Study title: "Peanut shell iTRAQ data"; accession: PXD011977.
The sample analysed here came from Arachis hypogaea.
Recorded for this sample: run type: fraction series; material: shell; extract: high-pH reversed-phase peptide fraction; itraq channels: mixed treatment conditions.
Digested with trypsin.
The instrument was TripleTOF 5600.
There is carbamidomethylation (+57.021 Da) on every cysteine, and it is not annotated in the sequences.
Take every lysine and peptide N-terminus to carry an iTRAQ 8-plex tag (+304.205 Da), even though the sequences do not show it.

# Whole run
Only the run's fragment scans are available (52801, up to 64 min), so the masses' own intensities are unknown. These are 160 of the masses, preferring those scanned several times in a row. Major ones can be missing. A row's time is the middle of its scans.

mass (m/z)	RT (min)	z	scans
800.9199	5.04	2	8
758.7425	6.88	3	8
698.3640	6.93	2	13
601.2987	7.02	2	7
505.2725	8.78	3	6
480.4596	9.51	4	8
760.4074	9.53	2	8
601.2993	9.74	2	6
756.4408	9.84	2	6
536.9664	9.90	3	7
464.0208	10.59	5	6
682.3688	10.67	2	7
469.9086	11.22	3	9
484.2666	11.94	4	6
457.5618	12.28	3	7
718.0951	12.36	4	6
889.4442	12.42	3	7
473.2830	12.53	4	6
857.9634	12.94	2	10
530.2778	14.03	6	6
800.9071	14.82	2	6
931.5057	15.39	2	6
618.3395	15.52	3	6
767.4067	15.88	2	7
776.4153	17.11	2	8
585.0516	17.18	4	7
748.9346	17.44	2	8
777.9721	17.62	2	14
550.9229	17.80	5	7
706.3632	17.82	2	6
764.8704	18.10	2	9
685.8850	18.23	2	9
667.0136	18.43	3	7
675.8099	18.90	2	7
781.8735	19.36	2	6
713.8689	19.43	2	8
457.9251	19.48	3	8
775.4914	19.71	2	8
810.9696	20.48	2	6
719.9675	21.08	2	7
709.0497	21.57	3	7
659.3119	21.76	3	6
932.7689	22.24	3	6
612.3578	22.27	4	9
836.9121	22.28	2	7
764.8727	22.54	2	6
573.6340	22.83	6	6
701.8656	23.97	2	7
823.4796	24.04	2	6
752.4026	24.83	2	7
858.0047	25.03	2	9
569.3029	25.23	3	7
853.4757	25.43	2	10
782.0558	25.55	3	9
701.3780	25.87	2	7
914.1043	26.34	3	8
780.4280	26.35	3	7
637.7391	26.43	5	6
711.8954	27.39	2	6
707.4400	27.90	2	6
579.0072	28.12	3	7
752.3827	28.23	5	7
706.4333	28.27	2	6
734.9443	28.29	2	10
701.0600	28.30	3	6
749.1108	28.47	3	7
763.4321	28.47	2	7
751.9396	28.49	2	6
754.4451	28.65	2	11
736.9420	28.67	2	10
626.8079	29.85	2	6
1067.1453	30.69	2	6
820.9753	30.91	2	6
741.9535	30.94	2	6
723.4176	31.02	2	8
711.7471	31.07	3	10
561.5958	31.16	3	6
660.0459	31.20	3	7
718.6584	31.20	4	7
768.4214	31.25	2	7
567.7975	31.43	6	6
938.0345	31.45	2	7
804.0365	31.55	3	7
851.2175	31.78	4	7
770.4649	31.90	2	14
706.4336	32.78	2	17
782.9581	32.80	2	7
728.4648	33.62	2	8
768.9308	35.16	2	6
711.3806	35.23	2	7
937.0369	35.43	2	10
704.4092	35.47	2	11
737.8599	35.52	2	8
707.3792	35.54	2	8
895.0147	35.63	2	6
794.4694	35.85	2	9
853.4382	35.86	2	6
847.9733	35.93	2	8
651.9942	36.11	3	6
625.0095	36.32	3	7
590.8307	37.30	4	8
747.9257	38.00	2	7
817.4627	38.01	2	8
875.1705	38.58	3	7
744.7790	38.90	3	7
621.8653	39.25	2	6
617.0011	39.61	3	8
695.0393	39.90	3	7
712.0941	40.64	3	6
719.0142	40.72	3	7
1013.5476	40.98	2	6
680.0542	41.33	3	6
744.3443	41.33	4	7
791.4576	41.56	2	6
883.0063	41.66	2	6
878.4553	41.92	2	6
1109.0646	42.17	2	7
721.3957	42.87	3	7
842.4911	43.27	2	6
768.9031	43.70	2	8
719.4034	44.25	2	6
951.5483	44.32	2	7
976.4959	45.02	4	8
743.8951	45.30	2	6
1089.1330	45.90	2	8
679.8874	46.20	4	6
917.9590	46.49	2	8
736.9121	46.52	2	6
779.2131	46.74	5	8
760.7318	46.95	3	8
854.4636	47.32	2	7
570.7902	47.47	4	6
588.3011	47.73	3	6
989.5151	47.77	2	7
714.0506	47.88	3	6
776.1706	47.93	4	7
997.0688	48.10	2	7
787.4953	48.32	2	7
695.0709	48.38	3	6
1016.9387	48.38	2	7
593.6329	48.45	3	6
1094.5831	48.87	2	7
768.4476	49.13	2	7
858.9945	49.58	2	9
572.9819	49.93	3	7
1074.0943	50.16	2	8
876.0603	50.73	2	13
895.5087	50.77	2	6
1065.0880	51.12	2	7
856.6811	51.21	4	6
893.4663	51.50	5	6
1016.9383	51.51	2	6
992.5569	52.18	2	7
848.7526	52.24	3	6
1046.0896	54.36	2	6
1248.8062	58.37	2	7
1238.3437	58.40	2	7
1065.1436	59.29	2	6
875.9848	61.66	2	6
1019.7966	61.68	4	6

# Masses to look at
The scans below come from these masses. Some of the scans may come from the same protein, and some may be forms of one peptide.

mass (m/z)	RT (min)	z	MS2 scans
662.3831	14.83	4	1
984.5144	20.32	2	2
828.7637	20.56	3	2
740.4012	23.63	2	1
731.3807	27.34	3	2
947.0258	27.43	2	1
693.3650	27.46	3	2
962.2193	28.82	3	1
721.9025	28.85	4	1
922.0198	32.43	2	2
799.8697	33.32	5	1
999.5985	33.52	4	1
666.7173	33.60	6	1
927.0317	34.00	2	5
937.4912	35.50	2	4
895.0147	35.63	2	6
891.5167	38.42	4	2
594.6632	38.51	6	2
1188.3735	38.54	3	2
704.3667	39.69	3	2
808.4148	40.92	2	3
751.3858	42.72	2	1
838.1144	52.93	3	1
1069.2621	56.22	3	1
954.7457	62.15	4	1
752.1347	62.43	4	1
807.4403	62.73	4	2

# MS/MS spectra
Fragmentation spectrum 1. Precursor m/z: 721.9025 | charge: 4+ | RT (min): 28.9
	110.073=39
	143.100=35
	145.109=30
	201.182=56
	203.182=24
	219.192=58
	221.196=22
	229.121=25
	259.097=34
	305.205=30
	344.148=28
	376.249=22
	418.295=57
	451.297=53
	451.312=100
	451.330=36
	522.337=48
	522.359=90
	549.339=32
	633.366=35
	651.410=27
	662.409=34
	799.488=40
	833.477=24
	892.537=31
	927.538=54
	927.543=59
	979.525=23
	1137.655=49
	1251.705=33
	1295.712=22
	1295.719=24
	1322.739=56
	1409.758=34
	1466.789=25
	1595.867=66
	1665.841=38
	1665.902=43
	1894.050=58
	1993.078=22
Candidate sequences:
* IMIHQPLGGASGQAIDVEIQAK	0.99
Interpreted peaks: 110.073 is imm H, 418.295 is b1, 451.312 is y1, 522.359 is y2, 549.339 is b2, 662.409 is b3, 799.488 is b4, 892.537 is y5, 927.538 is b5, 1137.655 is b7, 1251.705 is b9, 1322.739 is b10, 1466.789 is b12, 1665.902 is b14, 1894.050 is b16, 1993.078 is b17

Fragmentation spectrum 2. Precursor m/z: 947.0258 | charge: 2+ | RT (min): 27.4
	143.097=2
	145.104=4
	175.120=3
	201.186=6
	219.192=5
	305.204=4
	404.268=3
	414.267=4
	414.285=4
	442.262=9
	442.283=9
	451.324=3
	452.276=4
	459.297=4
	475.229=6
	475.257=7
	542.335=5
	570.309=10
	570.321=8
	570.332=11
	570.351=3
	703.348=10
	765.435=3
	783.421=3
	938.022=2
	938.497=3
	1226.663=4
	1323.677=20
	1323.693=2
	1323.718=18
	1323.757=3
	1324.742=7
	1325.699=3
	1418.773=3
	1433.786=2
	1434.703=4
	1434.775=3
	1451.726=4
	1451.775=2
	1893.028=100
Candidate sequences:
* HQPPVLVDLDWNR	0.99
Interpreted peaks: 175.120 is y1, 414.285 is a1, 542.335 is a2, 570.332 is b2, 703.348 is y5, 938.022 is prec-H2O^2, 938.497 is prec-NH3^2, 1226.663 is y10, 1323.718 is y11, 1418.773 is b10, 1451.775 is y12, 1893.028 is prec

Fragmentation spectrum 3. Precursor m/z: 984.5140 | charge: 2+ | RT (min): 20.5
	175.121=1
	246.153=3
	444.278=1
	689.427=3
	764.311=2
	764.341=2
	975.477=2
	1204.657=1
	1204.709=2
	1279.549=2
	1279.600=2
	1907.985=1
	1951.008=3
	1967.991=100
Candidate sequences:
* RIDTLVSDEEMEAR	0.90
Interpreted peaks: 175.121 is y1, 246.153 is y2, 689.427 is b3, 764.311 is y6, 1279.600 is y11

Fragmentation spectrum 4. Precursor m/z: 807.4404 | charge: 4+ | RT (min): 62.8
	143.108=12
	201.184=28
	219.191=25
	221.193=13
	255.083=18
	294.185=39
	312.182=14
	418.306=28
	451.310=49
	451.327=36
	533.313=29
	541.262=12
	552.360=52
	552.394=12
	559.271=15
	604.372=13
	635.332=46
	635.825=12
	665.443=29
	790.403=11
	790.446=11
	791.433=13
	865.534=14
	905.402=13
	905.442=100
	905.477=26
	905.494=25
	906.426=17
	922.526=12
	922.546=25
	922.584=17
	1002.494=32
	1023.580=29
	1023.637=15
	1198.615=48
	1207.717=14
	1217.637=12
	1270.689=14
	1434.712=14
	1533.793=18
Candidate sequences:
* LNAGEDPITAFVLSSEAALTGAELTK	0.90
Interpreted peaks: 451.310 is y1, 552.360 is y2, 604.372 is y9^2, 665.443 is y3, 791.433 is y13^2, 865.534 is y5, 922.546 is y6, 1023.580 is y7, 1198.615 is b9-NH3, 1207.717 is y9

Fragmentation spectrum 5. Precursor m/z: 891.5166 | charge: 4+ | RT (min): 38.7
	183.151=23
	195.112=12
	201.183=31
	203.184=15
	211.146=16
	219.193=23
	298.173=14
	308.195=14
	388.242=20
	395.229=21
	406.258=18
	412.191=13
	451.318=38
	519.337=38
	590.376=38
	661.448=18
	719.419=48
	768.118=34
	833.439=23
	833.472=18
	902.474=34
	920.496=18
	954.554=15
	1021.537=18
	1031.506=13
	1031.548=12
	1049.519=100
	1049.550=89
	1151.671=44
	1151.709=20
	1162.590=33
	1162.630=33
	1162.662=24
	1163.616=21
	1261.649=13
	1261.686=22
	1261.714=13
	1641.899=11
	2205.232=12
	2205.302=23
Candidate sequences:
* TLAENSELVPPLSPGQEIIRPIENPIK	0.99
Interpreted peaks: 195.112 is int PP, 298.173 is int PLS, 308.195 is int PPL, 395.229 is int PPLS, 406.258 is b1, 451.318 is y1, 519.337 is b2, 590.376 is b3, 661.448 is y3, 719.419 is b4, 768.118 is y18^3, 833.472 is b5, 902.474 is b6-H2O, 920.496 is b6, 954.554 is y14^2, 1021.537 is a7, 1031.548 is b7-H2O, 1049.550 is b7, 1151.671 is y18^2, 1162.630 is b8, 1261.686 is b9, 2205.302 is y17

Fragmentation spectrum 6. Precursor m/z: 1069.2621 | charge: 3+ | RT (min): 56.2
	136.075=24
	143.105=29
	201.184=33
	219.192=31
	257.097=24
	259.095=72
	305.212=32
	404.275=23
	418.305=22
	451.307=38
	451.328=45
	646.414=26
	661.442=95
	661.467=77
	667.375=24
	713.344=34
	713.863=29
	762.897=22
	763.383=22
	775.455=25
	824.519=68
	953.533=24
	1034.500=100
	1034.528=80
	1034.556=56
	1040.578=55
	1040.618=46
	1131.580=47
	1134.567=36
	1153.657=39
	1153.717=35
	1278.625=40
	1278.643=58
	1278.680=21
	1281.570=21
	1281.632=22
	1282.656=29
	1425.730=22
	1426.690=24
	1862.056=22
Candidate sequences:
* LIDESGDPFFVLNSDVISEYPLK	0.99
Interpreted peaks: 136.075 is imm Y, 305.212 is cleaved tag, 418.305 is b1, 646.414 is b3, 661.467 is y3, 775.455 is b4, 824.519 is y4, 1034.528 is b7, 1040.578 is y6, 1131.580 is b8, 1153.657 is y7, 1278.643 is b9, 1425.730 is b10

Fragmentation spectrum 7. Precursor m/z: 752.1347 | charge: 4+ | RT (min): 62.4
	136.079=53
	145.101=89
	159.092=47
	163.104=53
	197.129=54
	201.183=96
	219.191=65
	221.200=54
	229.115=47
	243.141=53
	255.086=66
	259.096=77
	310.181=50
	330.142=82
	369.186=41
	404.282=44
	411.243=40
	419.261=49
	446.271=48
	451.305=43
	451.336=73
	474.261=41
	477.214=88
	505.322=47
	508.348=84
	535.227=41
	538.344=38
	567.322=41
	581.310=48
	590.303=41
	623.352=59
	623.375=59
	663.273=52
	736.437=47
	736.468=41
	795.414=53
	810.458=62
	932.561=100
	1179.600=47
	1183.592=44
Candidate sequences:
* VTFGTLFNDDQCANIFEALVGTLR	0.60
Interpreted peaks: 404.282 is b1, 446.271 is y4, 505.322 is b2, 810.458 is b5

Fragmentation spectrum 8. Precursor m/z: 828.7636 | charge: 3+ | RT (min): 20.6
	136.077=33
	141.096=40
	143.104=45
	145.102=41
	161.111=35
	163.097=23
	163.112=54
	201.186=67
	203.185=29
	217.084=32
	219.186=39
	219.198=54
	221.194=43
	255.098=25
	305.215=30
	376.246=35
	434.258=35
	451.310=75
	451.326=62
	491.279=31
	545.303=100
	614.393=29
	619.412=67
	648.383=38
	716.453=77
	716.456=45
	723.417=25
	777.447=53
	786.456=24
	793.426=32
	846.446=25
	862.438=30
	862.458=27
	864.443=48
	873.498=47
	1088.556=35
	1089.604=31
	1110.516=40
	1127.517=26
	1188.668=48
Candidate sequences:
* GVDNVDPEFEEILNASK	0.60
Interpreted peaks: 305.215 is cleaved tag, 451.310 is y1, 723.417 is y4

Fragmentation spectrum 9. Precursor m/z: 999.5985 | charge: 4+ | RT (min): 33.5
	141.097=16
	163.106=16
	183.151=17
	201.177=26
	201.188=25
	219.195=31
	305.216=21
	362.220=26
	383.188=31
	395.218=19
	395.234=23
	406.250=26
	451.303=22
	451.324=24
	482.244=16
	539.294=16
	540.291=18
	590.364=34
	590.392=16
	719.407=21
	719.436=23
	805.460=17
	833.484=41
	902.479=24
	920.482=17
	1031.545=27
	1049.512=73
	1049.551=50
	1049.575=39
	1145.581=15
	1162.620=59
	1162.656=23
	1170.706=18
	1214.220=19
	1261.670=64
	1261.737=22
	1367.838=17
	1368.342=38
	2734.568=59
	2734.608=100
Relative to scan 5, the neutral mass is about 432.33 Da heavier. Shared peaks include that scan's b4, b6, b7, b8, b9 and y1. Shifted by that mass, divided by the ion's charge: scan 5's y14^2 to 1170.706 (y15^2 here), y18^2 to 1367.838 (y19^2 here).
Candidate sequences:
* TLAENSELVPPLSPGQEIIRPIENPIKK	0.90
Interpreted peaks: 451.324 is y1, 590.392 is b3, 719.436 is b4, 902.479 is b6-H2O, 920.482 is b6, 1031.545 is b7-H2O, 1049.551 is b7, 1145.581 is b8-NH3, 1162.620 is b8, 1170.706 is y15^2, 1214.220 is y16^2, 1261.670 is b9, 1261.737 is y17-H2O^2, 1367.838 is y19^2, 1368.342 is y19^2 13C, 2734.608 is y19

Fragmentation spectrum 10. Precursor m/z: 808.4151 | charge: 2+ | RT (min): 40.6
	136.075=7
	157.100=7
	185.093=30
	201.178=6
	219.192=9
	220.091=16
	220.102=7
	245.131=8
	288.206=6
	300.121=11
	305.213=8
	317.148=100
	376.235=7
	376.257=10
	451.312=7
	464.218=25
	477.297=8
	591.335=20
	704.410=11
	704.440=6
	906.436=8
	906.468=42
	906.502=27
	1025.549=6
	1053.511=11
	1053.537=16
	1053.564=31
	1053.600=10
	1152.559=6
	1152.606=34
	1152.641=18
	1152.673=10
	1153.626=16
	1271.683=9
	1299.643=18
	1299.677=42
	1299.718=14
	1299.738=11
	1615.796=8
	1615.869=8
Candidate sequences:
* ATNISDFVFPSN	0.99
Interpreted peaks: 185.093 is int PS, 220.091 is y2, 300.121 is y3-NH3, 305.213 is cleaved tag, 317.148 is y3, 464.218 is y4, 477.297 is b2, 591.335 is b3, 704.410 is b4, 906.468 is b6, 1025.549 is a7, 1053.564 is b7, 1152.606 is b8, 1271.683 is a9, 1299.677 is b9

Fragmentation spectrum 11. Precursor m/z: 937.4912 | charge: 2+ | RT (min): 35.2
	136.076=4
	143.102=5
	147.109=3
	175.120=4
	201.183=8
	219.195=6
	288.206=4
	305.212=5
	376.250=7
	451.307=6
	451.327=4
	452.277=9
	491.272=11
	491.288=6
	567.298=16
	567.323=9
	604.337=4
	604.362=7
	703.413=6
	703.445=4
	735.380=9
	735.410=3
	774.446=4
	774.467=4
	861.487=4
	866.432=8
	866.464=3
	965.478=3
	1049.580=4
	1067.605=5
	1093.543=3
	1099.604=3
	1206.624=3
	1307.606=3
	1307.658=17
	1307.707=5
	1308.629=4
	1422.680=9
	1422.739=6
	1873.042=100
Candidate sequences:
* FN(+0.98)TIGVSDAISMGTR	0.85
Interpreted peaks: 175.120 is y1, 305.212 is cleaved tag, 452.277 is b1, 567.298 is b2, 735.380 is y7, 1093.543 is y11, 1206.624 is y12, 1307.658 is y13, 1422.680 is y14

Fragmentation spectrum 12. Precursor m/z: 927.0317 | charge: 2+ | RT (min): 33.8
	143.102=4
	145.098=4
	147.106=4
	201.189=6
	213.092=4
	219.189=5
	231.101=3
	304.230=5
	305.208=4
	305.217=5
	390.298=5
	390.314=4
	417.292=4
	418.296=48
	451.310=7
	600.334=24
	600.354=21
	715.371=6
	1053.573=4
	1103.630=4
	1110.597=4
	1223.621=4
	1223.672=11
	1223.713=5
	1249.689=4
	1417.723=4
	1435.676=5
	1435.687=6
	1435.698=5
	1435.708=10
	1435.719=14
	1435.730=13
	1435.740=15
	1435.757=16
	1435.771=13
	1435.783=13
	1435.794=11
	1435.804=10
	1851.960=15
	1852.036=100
Candidate sequences:
* LPDLGPIGAN(+0.98)GLASPR	0.85
Interpreted peaks: 390.298 is a1, 418.296 is b1, 600.354 is y6, 715.371 is y7, 1053.573 is y11, 1110.597 is y12, 1223.672 is y13, 1417.723 is y15-H2O, 1435.757 is y15

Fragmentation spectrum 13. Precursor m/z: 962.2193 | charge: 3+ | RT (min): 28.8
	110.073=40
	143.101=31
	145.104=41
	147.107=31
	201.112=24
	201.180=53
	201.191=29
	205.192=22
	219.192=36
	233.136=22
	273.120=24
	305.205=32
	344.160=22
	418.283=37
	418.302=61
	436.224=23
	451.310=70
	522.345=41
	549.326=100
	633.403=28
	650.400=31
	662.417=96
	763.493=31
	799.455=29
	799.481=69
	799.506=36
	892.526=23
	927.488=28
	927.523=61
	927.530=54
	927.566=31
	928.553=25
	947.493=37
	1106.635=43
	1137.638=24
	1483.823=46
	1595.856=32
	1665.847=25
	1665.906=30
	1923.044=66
Same neutral mass as scan 1, in a different charge state and at about the same time. The peaks in common include scan 1's b1, b2, b3, b4, b5, b14, y1 and y5.
Candidate sequences:
* IMIHQPLGGASGQAIDVEIQAK	0.99
Interpreted peaks: 110.073 is imm H, 273.120 is int SGQ, 418.302 is b1, 451.310 is y1, 522.345 is y2, 549.326 is b2, 650.400 is y3, 662.417 is b3, 763.493 is y4, 799.481 is b4, 892.526 is y5, 927.530 is b5, 947.493 is b16^2, 1106.635 is y7, 1665.906 is b14

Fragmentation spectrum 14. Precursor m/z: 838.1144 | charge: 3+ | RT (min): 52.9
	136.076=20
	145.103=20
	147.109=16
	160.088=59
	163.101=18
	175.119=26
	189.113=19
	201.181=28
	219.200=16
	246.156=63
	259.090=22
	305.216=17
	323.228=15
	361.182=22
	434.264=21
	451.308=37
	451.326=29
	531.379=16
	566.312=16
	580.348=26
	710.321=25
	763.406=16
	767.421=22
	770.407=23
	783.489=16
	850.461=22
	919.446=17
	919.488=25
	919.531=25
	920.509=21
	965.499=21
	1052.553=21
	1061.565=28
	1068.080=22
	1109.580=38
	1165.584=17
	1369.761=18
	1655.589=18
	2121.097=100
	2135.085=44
Candidate sequences:
* TDELGVPFAITVDSTSSVTIR	0.80
Interpreted peaks: 175.119 is y1, 763.406 is b4, 850.461 is y8, 919.488 is b6, 965.499 is y9, 1165.584 is y11

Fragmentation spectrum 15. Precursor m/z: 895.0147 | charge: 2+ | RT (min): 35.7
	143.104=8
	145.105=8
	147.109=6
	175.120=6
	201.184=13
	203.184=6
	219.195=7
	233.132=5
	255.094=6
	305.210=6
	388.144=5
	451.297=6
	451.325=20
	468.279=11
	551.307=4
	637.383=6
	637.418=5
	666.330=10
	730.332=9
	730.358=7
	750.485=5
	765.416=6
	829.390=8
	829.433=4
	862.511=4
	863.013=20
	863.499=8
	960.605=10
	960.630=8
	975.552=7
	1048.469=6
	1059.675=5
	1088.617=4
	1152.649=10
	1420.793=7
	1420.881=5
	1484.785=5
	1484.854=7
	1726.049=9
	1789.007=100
Candidate sequences:
* YM(+15.99)DVPILWK	0.99
Interpreted peaks: 451.325 is y1, 468.279 is b1, 730.332 is b3, 750.485 is y3, 765.416 is b4-CH4SO, 960.630 is y5, 975.552 is b6-CH4SO, 1059.675 is y6, 1152.649 is b7

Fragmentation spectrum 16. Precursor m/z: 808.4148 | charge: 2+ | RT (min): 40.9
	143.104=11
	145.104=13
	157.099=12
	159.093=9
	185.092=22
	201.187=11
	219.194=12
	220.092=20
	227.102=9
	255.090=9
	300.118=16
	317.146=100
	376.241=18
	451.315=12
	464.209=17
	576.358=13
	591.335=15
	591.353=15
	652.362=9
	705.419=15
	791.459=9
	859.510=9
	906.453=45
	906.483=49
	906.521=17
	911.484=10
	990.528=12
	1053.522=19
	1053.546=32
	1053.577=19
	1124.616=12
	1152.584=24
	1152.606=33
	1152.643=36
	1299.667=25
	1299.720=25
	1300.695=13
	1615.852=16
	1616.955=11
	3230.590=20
Same precursor as scan 10 and at about the same time. Recurring here: that scan's b3, b6, b7, b8, b9, y2, y3 and y4.
Candidate sequences:
* ATNISDFVFPSN	0.99
Interpreted peaks: 220.092 is y2, 300.118 is y3-NH3, 317.146 is y3, 376.241 is b1, 464.209 is y4, 591.335 is b3, 791.459 is b5, 906.483 is b6, 1053.546 is b7, 1124.616 is a8, 1152.606 is b8, 1299.667 is b9

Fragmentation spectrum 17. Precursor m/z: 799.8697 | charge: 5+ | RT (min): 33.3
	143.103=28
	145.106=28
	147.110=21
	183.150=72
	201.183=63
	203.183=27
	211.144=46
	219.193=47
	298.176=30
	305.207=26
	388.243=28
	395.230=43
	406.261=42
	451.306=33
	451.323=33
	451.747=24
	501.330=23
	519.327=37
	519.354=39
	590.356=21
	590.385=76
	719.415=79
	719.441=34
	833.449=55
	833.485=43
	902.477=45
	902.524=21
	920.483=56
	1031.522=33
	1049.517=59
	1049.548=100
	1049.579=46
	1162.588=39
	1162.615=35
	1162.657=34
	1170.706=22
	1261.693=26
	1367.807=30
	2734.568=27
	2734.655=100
The same neutral mass as scan 9, in a different charge state and at about the same time. The peaks in common include scan 9's b3, b6, b7, b8, b9, y1, y15^2 and y19.
Candidate sequences:
* TLAENSELVPPLSPGQEIIRPIENPIKK	0.90
Interpreted peaks: 183.150 is int PL-CO, 211.144 is int PL, 298.176 is int PLS, 395.230 is int PPLS, 406.261 is b1, 451.323 is y1, 501.330 is b2-H2O, 519.354 is b2, 590.385 is b3, 719.415 is b4, 902.477 is b6-H2O, 920.483 is b6, 1031.522 is b7-H2O, 1049.548 is b7, 1162.615 is b8, 1170.706 is y15^2, 1261.693 is b9, 1367.807 is y19^2, 2734.655 is y19

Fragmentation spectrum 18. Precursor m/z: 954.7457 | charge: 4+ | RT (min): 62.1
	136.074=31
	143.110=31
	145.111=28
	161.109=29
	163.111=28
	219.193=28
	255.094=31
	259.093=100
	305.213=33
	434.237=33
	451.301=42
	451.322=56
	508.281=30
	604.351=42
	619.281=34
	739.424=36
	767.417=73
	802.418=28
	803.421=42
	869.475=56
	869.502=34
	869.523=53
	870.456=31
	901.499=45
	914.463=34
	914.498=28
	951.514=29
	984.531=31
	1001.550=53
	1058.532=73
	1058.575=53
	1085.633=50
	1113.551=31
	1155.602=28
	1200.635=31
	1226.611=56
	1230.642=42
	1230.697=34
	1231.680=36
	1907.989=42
Candidate sequences:
* EGLYFSGPALVFEGEESMIAAISEDPSSFK	0.90
Interpreted peaks: 136.074 is imm Y, 305.213 is cleaved tag, 451.322 is y1, 604.351 is b3, 739.424 is a4, 767.417 is b4, 869.502 is y5, 914.498 is b5, 984.531 is y6, 1058.532 is b7, 1113.551 is y7, 1155.602 is b8

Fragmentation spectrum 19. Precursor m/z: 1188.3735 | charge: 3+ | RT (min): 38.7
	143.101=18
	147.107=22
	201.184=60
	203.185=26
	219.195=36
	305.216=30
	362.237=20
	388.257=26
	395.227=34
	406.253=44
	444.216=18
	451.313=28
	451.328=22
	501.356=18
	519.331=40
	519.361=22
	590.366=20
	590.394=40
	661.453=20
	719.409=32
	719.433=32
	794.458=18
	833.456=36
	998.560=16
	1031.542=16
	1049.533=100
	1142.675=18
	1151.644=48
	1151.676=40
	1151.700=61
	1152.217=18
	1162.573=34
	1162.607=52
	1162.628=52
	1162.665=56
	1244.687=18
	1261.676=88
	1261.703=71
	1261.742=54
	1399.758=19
Same neutral mass as scan 5, at another charge and at about the same time. Shared peaks include scan 5's b4, b5, b7, b8, b9, y1, y3 and y18^2.
Candidate sequences:
* TLAENSELVPPLSPGQEIIRPIENPIK	0.90
Interpreted peaks: 388.257 is y4^2, 395.227 is int PPLS, 406.253 is b1, 451.313 is y1, 661.453 is y3, 719.433 is b4, 833.456 is b5, 1031.542 is b7-H2O, 1049.533 is b7, 1142.675 is y18-H2O^2, 1151.676 is y18^2, 1162.628 is b8, 1244.687 is b9-NH3, 1261.703 is b9

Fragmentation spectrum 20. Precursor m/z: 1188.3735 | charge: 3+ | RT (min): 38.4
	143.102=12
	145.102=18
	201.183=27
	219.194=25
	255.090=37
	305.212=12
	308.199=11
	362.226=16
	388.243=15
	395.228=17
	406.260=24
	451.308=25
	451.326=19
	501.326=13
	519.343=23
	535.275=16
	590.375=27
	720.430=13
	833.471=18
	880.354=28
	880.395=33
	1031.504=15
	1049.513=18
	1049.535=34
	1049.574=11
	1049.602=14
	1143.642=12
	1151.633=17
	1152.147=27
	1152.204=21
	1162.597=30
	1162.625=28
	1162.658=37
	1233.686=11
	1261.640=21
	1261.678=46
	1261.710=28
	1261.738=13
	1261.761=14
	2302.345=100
Same precursor as scan 19 and at about the same time. The peaks in common include that scan's b1, b5, b7, b8 and b9.
Candidate sequences:
* TLAENSELVPPLSPGQEIIRPIENPIK	0.90
Interpreted peaks: 305.212 is cleaved tag, 308.199 is int PPL, 395.228 is int PPLS, 406.260 is b1, 451.326 is y1, 501.326 is b2-H2O, 519.343 is b2, 590.375 is b3, 833.471 is b5, 1049.535 is b7, 1162.625 is b8, 1261.710 is b9, 2302.345 is y18

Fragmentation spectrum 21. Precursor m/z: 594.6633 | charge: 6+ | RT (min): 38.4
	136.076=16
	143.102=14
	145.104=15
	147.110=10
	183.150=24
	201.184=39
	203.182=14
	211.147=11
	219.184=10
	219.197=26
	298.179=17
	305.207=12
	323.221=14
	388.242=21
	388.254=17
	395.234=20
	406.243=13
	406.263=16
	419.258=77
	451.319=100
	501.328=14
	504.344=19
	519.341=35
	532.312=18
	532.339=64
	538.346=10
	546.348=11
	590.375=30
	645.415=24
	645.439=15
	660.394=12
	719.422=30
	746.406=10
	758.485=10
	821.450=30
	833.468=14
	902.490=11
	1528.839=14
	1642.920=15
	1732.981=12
The same neutral mass as scan 5, in a different charge state and at about the same time. Shared peaks include that scan's b1, b2, b3, b4, b5 and y1.
Candidate sequences:
* TLAENSELVPPLSPGQEIIRPIENPIK	0.90
Interpreted peaks: 298.179 is int PLS, 388.254 is y4^2, 406.263 is b1, 451.319 is y1, 501.328 is b2-H2O, 519.341 is b2, 590.375 is b3, 719.422 is b4, 758.485 is y4-NH3, 833.468 is b5, 902.490 is b6-H2O

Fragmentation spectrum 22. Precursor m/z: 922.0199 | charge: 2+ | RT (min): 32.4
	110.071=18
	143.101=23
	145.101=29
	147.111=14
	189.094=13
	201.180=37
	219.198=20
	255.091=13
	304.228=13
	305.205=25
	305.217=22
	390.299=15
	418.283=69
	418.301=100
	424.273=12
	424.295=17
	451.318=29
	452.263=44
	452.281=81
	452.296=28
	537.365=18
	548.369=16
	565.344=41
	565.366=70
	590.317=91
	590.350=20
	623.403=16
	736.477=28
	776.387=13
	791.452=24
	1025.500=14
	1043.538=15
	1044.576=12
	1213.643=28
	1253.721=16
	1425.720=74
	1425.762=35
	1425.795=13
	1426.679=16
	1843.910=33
Candidate sequences:
* LPDLGPIGAN(+0.98)GLASSR	0.50
Interpreted peaks: 390.299 is a1, 418.301 is b1, 590.317 is y6, 776.387 is y8, 1043.538 is y11, 1213.643 is y13, 1253.721 is b10, 1425.720 is y15

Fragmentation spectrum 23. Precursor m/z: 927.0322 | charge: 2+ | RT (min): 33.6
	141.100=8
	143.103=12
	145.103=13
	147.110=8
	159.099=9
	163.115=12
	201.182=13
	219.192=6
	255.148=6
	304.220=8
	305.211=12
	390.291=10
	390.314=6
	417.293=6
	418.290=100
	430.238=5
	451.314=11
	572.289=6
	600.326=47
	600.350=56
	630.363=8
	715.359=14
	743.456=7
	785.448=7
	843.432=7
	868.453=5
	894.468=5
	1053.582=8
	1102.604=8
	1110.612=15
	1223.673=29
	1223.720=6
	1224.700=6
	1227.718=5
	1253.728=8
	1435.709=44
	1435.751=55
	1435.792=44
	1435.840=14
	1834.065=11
The same precursor as scan 12 and at about the same time. Recurring here: scan 12's b1, y6, y7, y11, y12, y13 and y15.
Candidate sequences:
* LPDLGPIGAN(+0.98)GLASPR	0.98
Interpreted peaks: 255.148 is y2-NH3, 305.211 is cleaved tag, 418.290 is b1, 430.238 is y4, 600.350 is y6, 715.359 is y7, 743.456 is b4, 843.432 is y9, 1053.582 is y11, 1110.612 is y12, 1223.673 is y13, 1253.728 is b10, 1435.751 is y15

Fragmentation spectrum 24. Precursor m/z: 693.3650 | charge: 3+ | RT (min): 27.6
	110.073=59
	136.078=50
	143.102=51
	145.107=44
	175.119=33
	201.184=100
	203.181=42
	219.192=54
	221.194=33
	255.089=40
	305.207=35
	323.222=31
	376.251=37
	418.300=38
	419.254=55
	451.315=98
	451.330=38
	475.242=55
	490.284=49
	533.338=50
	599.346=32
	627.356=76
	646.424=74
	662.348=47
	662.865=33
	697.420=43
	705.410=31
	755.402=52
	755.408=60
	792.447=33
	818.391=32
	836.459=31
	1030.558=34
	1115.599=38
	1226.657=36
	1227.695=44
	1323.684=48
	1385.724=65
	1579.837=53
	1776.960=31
Candidate sequences:
* ANHQPPVLVDLDWNR	0.99
Interpreted peaks: 110.073 is imm H, 175.119 is y1, 376.251 is b1, 475.242 is y3, 490.284 is b2, 599.346 is a3, 627.356 is b3, 662.348 is y11^2, 755.408 is b4, 818.391 is y6, 1030.558 is b7-H2O, 1226.657 is y10, 1323.684 is y11

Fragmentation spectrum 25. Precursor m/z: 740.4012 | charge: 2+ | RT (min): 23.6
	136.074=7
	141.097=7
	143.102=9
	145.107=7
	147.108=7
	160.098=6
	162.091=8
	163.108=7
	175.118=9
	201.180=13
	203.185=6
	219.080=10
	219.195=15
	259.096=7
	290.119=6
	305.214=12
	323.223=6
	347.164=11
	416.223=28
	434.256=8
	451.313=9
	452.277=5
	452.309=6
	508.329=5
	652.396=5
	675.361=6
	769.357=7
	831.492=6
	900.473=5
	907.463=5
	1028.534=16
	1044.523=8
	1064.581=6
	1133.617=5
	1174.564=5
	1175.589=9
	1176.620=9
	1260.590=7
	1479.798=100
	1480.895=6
Candidate sequences:
* FTVSLPDGPSR	0.90
Interpreted peaks: 175.118 is y1, 305.214 is cleaved tag, 416.223 is y4, 452.277 is b1, 652.396 is b3, 1028.534 is y10, 1064.581 is b7, 1479.798 is prec

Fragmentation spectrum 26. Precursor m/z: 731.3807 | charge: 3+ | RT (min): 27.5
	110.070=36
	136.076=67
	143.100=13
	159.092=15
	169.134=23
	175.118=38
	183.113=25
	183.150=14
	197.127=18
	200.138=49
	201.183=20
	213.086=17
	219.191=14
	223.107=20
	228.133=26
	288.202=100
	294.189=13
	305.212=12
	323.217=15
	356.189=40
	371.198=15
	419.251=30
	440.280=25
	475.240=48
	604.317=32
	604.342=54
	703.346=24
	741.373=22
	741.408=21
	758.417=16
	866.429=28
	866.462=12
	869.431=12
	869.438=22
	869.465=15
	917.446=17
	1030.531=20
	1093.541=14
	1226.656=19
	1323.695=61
Compared with scan 24, this peptide measures about 114.05 Da heavier. The peaks in common include scan 24's y1, y3, y10 and y11. Moved by the same mass: scan 24's b2 to 604.342 (b3 here), b3 to 741.408 (b4 here), b4 to 869.465 (b5 here).
Candidate sequences:
* NANHQPPVLVDLDWNR	0.99
Interpreted peaks: 110.070 is imm H, 159.092 is imm W, 175.118 is y1, 305.212 is cleaved tag, 371.198 is b4^2, 419.251 is b1, 475.240 is y3, 604.342 is b3, 703.346 is y5, 741.408 is b4, 869.465 is b5, 917.446 is y7, 1030.531 is y8, 1226.656 is y10, 1323.695 is y11

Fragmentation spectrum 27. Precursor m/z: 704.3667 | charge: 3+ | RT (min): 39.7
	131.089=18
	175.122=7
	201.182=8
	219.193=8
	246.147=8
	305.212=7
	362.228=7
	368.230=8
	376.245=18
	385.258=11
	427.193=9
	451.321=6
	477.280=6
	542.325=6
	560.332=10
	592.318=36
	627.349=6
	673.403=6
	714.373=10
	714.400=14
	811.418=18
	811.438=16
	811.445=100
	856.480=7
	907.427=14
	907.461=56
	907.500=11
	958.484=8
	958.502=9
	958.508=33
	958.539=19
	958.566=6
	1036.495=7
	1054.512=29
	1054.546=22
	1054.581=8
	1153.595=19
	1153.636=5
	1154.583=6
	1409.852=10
Candidate sequences:
* ATN(+0.98)ISDFVFPSNQPLR	0.98
Interpreted peaks: 175.122 is y1, 305.212 is cleaved tag, 368.230 is y3-NH3, 376.245 is b1, 385.258 is y3, 427.193 is int PSNQ, 592.318 is b3, 627.349 is y5, 714.400 is y6, 811.445 is y7, 907.461 is b6, 958.508 is y8, 1054.546 is b7, 1153.595 is b8

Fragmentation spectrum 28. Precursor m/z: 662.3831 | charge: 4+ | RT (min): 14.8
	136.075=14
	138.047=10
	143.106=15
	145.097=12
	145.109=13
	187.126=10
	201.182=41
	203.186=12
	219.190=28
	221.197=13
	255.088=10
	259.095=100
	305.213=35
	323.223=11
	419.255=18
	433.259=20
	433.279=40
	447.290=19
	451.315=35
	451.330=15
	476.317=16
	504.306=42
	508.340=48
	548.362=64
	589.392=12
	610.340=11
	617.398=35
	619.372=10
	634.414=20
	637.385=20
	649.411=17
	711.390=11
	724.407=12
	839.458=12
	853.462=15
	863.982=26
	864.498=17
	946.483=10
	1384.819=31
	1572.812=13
Candidate sequences:
* AAYTQLKPSSGSVVTPK	0.99
Interpreted peaks: 136.075 is imm Y, 447.290 is b2, 451.315 is y1, 548.362 is y2, 610.340 is b3, 649.411 is y3, 711.390 is b4, 839.458 is b5, 1384.819 is b7

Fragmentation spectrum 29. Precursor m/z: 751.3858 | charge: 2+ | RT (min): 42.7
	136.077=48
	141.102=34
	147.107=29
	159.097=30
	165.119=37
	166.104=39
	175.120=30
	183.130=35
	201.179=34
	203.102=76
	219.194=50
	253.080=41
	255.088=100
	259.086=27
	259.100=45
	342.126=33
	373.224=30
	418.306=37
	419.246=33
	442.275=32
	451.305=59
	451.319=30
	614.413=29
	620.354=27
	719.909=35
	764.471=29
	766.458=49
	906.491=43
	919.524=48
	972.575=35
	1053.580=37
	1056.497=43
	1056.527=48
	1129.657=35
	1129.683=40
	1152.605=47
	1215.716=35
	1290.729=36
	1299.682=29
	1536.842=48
Candidate sequences:
* ATNISDFVFPS	0.30
Interpreted peaks: 203.102 is y2, 906.491 is b6, 1152.605 is b8, 1299.682 is b9

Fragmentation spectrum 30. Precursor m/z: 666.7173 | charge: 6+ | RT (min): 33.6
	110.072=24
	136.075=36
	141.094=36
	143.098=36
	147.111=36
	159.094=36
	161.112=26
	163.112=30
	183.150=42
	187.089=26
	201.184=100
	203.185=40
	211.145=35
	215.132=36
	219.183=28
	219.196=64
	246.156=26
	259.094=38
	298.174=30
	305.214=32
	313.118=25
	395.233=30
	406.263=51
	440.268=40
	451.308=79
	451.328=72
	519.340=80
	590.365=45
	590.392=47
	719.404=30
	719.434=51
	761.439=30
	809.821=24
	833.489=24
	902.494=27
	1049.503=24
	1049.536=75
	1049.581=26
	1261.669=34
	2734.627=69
Same neutral mass as scan 17, at another charge and at about the same time. Recurring here: that scan's b1, b2, b3, b7, b9 and y19.
Candidate sequences:
* TLAENSELVPPLSPGQEIIRPIENPIKK	0.90
Interpreted peaks: 298.174 is int PLS, 305.214 is cleaved tag, 406.263 is b1, 519.340 is b2, 590.392 is b3, 719.434 is b4, 809.821 is y16^3, 902.494 is b6-H2O, 1049.536 is b7, 1261.669 is b9, 2734.627 is y19

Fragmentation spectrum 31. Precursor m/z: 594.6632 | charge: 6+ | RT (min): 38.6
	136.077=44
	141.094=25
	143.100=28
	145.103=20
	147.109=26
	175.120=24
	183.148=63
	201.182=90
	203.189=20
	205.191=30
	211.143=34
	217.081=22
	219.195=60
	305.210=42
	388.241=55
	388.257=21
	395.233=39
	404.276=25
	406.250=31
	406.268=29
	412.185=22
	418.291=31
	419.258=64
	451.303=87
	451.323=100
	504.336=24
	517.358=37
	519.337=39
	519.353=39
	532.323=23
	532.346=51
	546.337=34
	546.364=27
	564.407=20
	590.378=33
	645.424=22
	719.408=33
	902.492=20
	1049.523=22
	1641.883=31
Same precursor as scan 21 and at about the same time. The peaks in common include scan 21's b1, b2, b3, y1 and y4^2.
Candidate sequences:
* TLAENSELVPPLSPGQEIIRPIENPIK	0.90
Interpreted peaks: 388.257 is y4^2, 406.268 is b1, 451.323 is y1, 519.337 is b2, 564.407 is y2, 590.378 is b3, 902.492 is b6-H2O, 1049.523 is b7

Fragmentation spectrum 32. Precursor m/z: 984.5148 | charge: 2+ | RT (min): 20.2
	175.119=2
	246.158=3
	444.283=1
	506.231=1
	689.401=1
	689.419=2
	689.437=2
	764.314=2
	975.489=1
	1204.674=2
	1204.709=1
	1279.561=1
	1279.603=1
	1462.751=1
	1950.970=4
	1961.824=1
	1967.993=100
The same precursor as scan 3 and at about the same time. Recurring here: scan 3's b3, y1, y2, y6 and y11.
Candidate sequences:
* RIDTLVSDEEMEAR	0.90
Interpreted peaks: 175.119 is y1, 246.158 is y2, 506.231 is y4, 689.419 is b3, 764.314 is y6, 975.489 is prec-H2O^2, 1204.674 is b8, 1279.603 is y11, 1462.751 is b10, 1967.993 is prec

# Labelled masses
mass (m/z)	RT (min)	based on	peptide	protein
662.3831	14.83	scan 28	AAYTQLKPSSGSVVTPK	DhaL domain-containing protein (A0A444Z1J4)
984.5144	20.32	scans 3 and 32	RIDTLVSDEEMEAR	dihydroxy-acid dehydratase (A0A445DJW8)
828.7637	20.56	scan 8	GVDNVDPEFEEILNASK (uncertain)	Sugar transport protein (A0A444XVR4), if the peptide is right
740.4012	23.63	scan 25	FTVSLPDGPSR	Homogentisate 1,2-dioxygenase (A0A445DYC4)
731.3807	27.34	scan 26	NANHQPPVLVDLDWNR	Tyrosinase copper-binding domain-containing protein (A0A445DRB1)
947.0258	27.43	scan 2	HQPPVLVDLDWNR	Tyrosinase copper-binding domain-containing protein (A0A445DRB1)
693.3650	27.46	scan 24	ANHQPPVLVDLDWNR	Tyrosinase copper-binding domain-containing protein (A0A445DRB1)
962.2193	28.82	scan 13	IMIHQPLGGASGQAIDVEIQAK	ATP-dependent Clp protease proteolytic subunit (A0A444WVF1)
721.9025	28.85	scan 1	IMIHQPLGGASGQAIDVEIQAK	ATP-dependent Clp protease proteolytic subunit (A0A444WVF1)
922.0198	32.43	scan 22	LPDLGPIGAN(+0.98)GLASSR (uncertain)	Homogentisate 1,2-dioxygenase (A0A445DYC4), if the peptide is right
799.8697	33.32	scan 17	TLAENSELVPPLSPGQEIIRPIENPIKK	dihydroxy-acid dehydratase (A0A445DJW8)
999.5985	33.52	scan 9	TLAENSELVPPLSPGQEIIRPIENPIKK	dihydroxy-acid dehydratase (A0A445DJW8)
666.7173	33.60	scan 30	TLAENSELVPPLSPGQEIIRPIENPIKK	dihydroxy-acid dehydratase (A0A445DJW8)
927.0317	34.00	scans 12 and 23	LPDLGPIGAN(+0.98)GLASPR	a variant or close relative of Homogentisate 1,2-dioxygenase (A0A445DYC4)
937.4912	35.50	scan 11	FN(+0.98)TIGVSDAISMGTR	dihydroxy-acid dehydratase (A0A445DJW8)
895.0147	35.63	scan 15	YM(+15.99)DVPILWK	Tyrosinase copper-binding domain-containing protein (A0A445DRB1)
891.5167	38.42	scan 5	TLAENSELVPPLSPGQEIIRPIENPIK	dihydroxy-acid dehydratase (A0A445DJW8)
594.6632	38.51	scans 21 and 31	TLAENSELVPPLSPGQEIIRPIENPIK	dihydroxy-acid dehydratase (A0A445DJW8)
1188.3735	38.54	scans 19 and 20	TLAENSELVPPLSPGQEIIRPIENPIK	dihydroxy-acid dehydratase (A0A445DJW8)
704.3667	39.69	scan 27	ATN(+0.98)ISDFVFPSNQPLR	Tyrosinase copper-binding domain-containing protein (A0A445DRB1)
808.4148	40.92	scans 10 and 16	ATNISDFVFPSN	Tyrosinase copper-binding domain-containing protein (A0A445DRB1)
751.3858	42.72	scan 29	ATNISDFVFPS (only a guess)	Tyrosinase copper-binding domain-containing protein (A0A445DRB1), if the peptide is right
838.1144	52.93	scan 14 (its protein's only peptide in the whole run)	TDELGVPFAITVDSTSSVTIR (uncertain)	Anticodon-binding domain-containing protein (A0A445D9X3), if the peptide is right (rests on one peptide)
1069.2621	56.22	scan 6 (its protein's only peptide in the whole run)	LIDESGDPFFVLNSDVISEYPLK	mannose-1-phosphate guanylyltransferase (A0A445DQQ8) (rests on one peptide)
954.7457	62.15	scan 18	EGLYFSGPALVFEGEESMIAAISEDPSSFK	dihydroxy-acid dehydratase (A0A445DJW8)
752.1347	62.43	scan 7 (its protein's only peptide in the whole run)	VTFGTLFNDDQCANIFEALVGTLR (uncertain)	Costars domain-containing protein (A0A444ZWX2), if the peptide is right (rests on one peptide)
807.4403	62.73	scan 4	LNAGEDPITAFVLSSEAALTGAELTK	DhaL domain-containing protein (A0A444Z1J4)

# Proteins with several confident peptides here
- Scans 2, 10, 15, 16, 24, 26 and 27: 6 peptides of Tyrosinase copper-binding domain-containing protein (Ahy_A03g011642, A0A445DRB1). These scans cover residues 116-131, 254-269 and 410-418 of its 577 residues. Scan 29 may belong here too.
- Scans 3, 5, 9, 11, 17, 18, 19, 20, 21, 30, 31 and 32: 5 peptides of dihydroxy-acid dehydratase (Ahy_A04g021271, A0A445DJW8). These scans cover residues 123-137, 396-423, 447-476 and 559-572 of its 606 residues.
- Scans 4 and 28: 2 peptides of DhaL domain-containing protein (Ahy_B05g075609, A0A444Z1J4). These scans cover residues 791-807 and 848-873 of its 918 residues.
- Scans 12, 23 and 25: 2 peptides of Homogentisate 1,2-dioxygenase (Ahy_A03g014671, A0A445DYC4) or of its close relatives. Scan 22 may belong here too.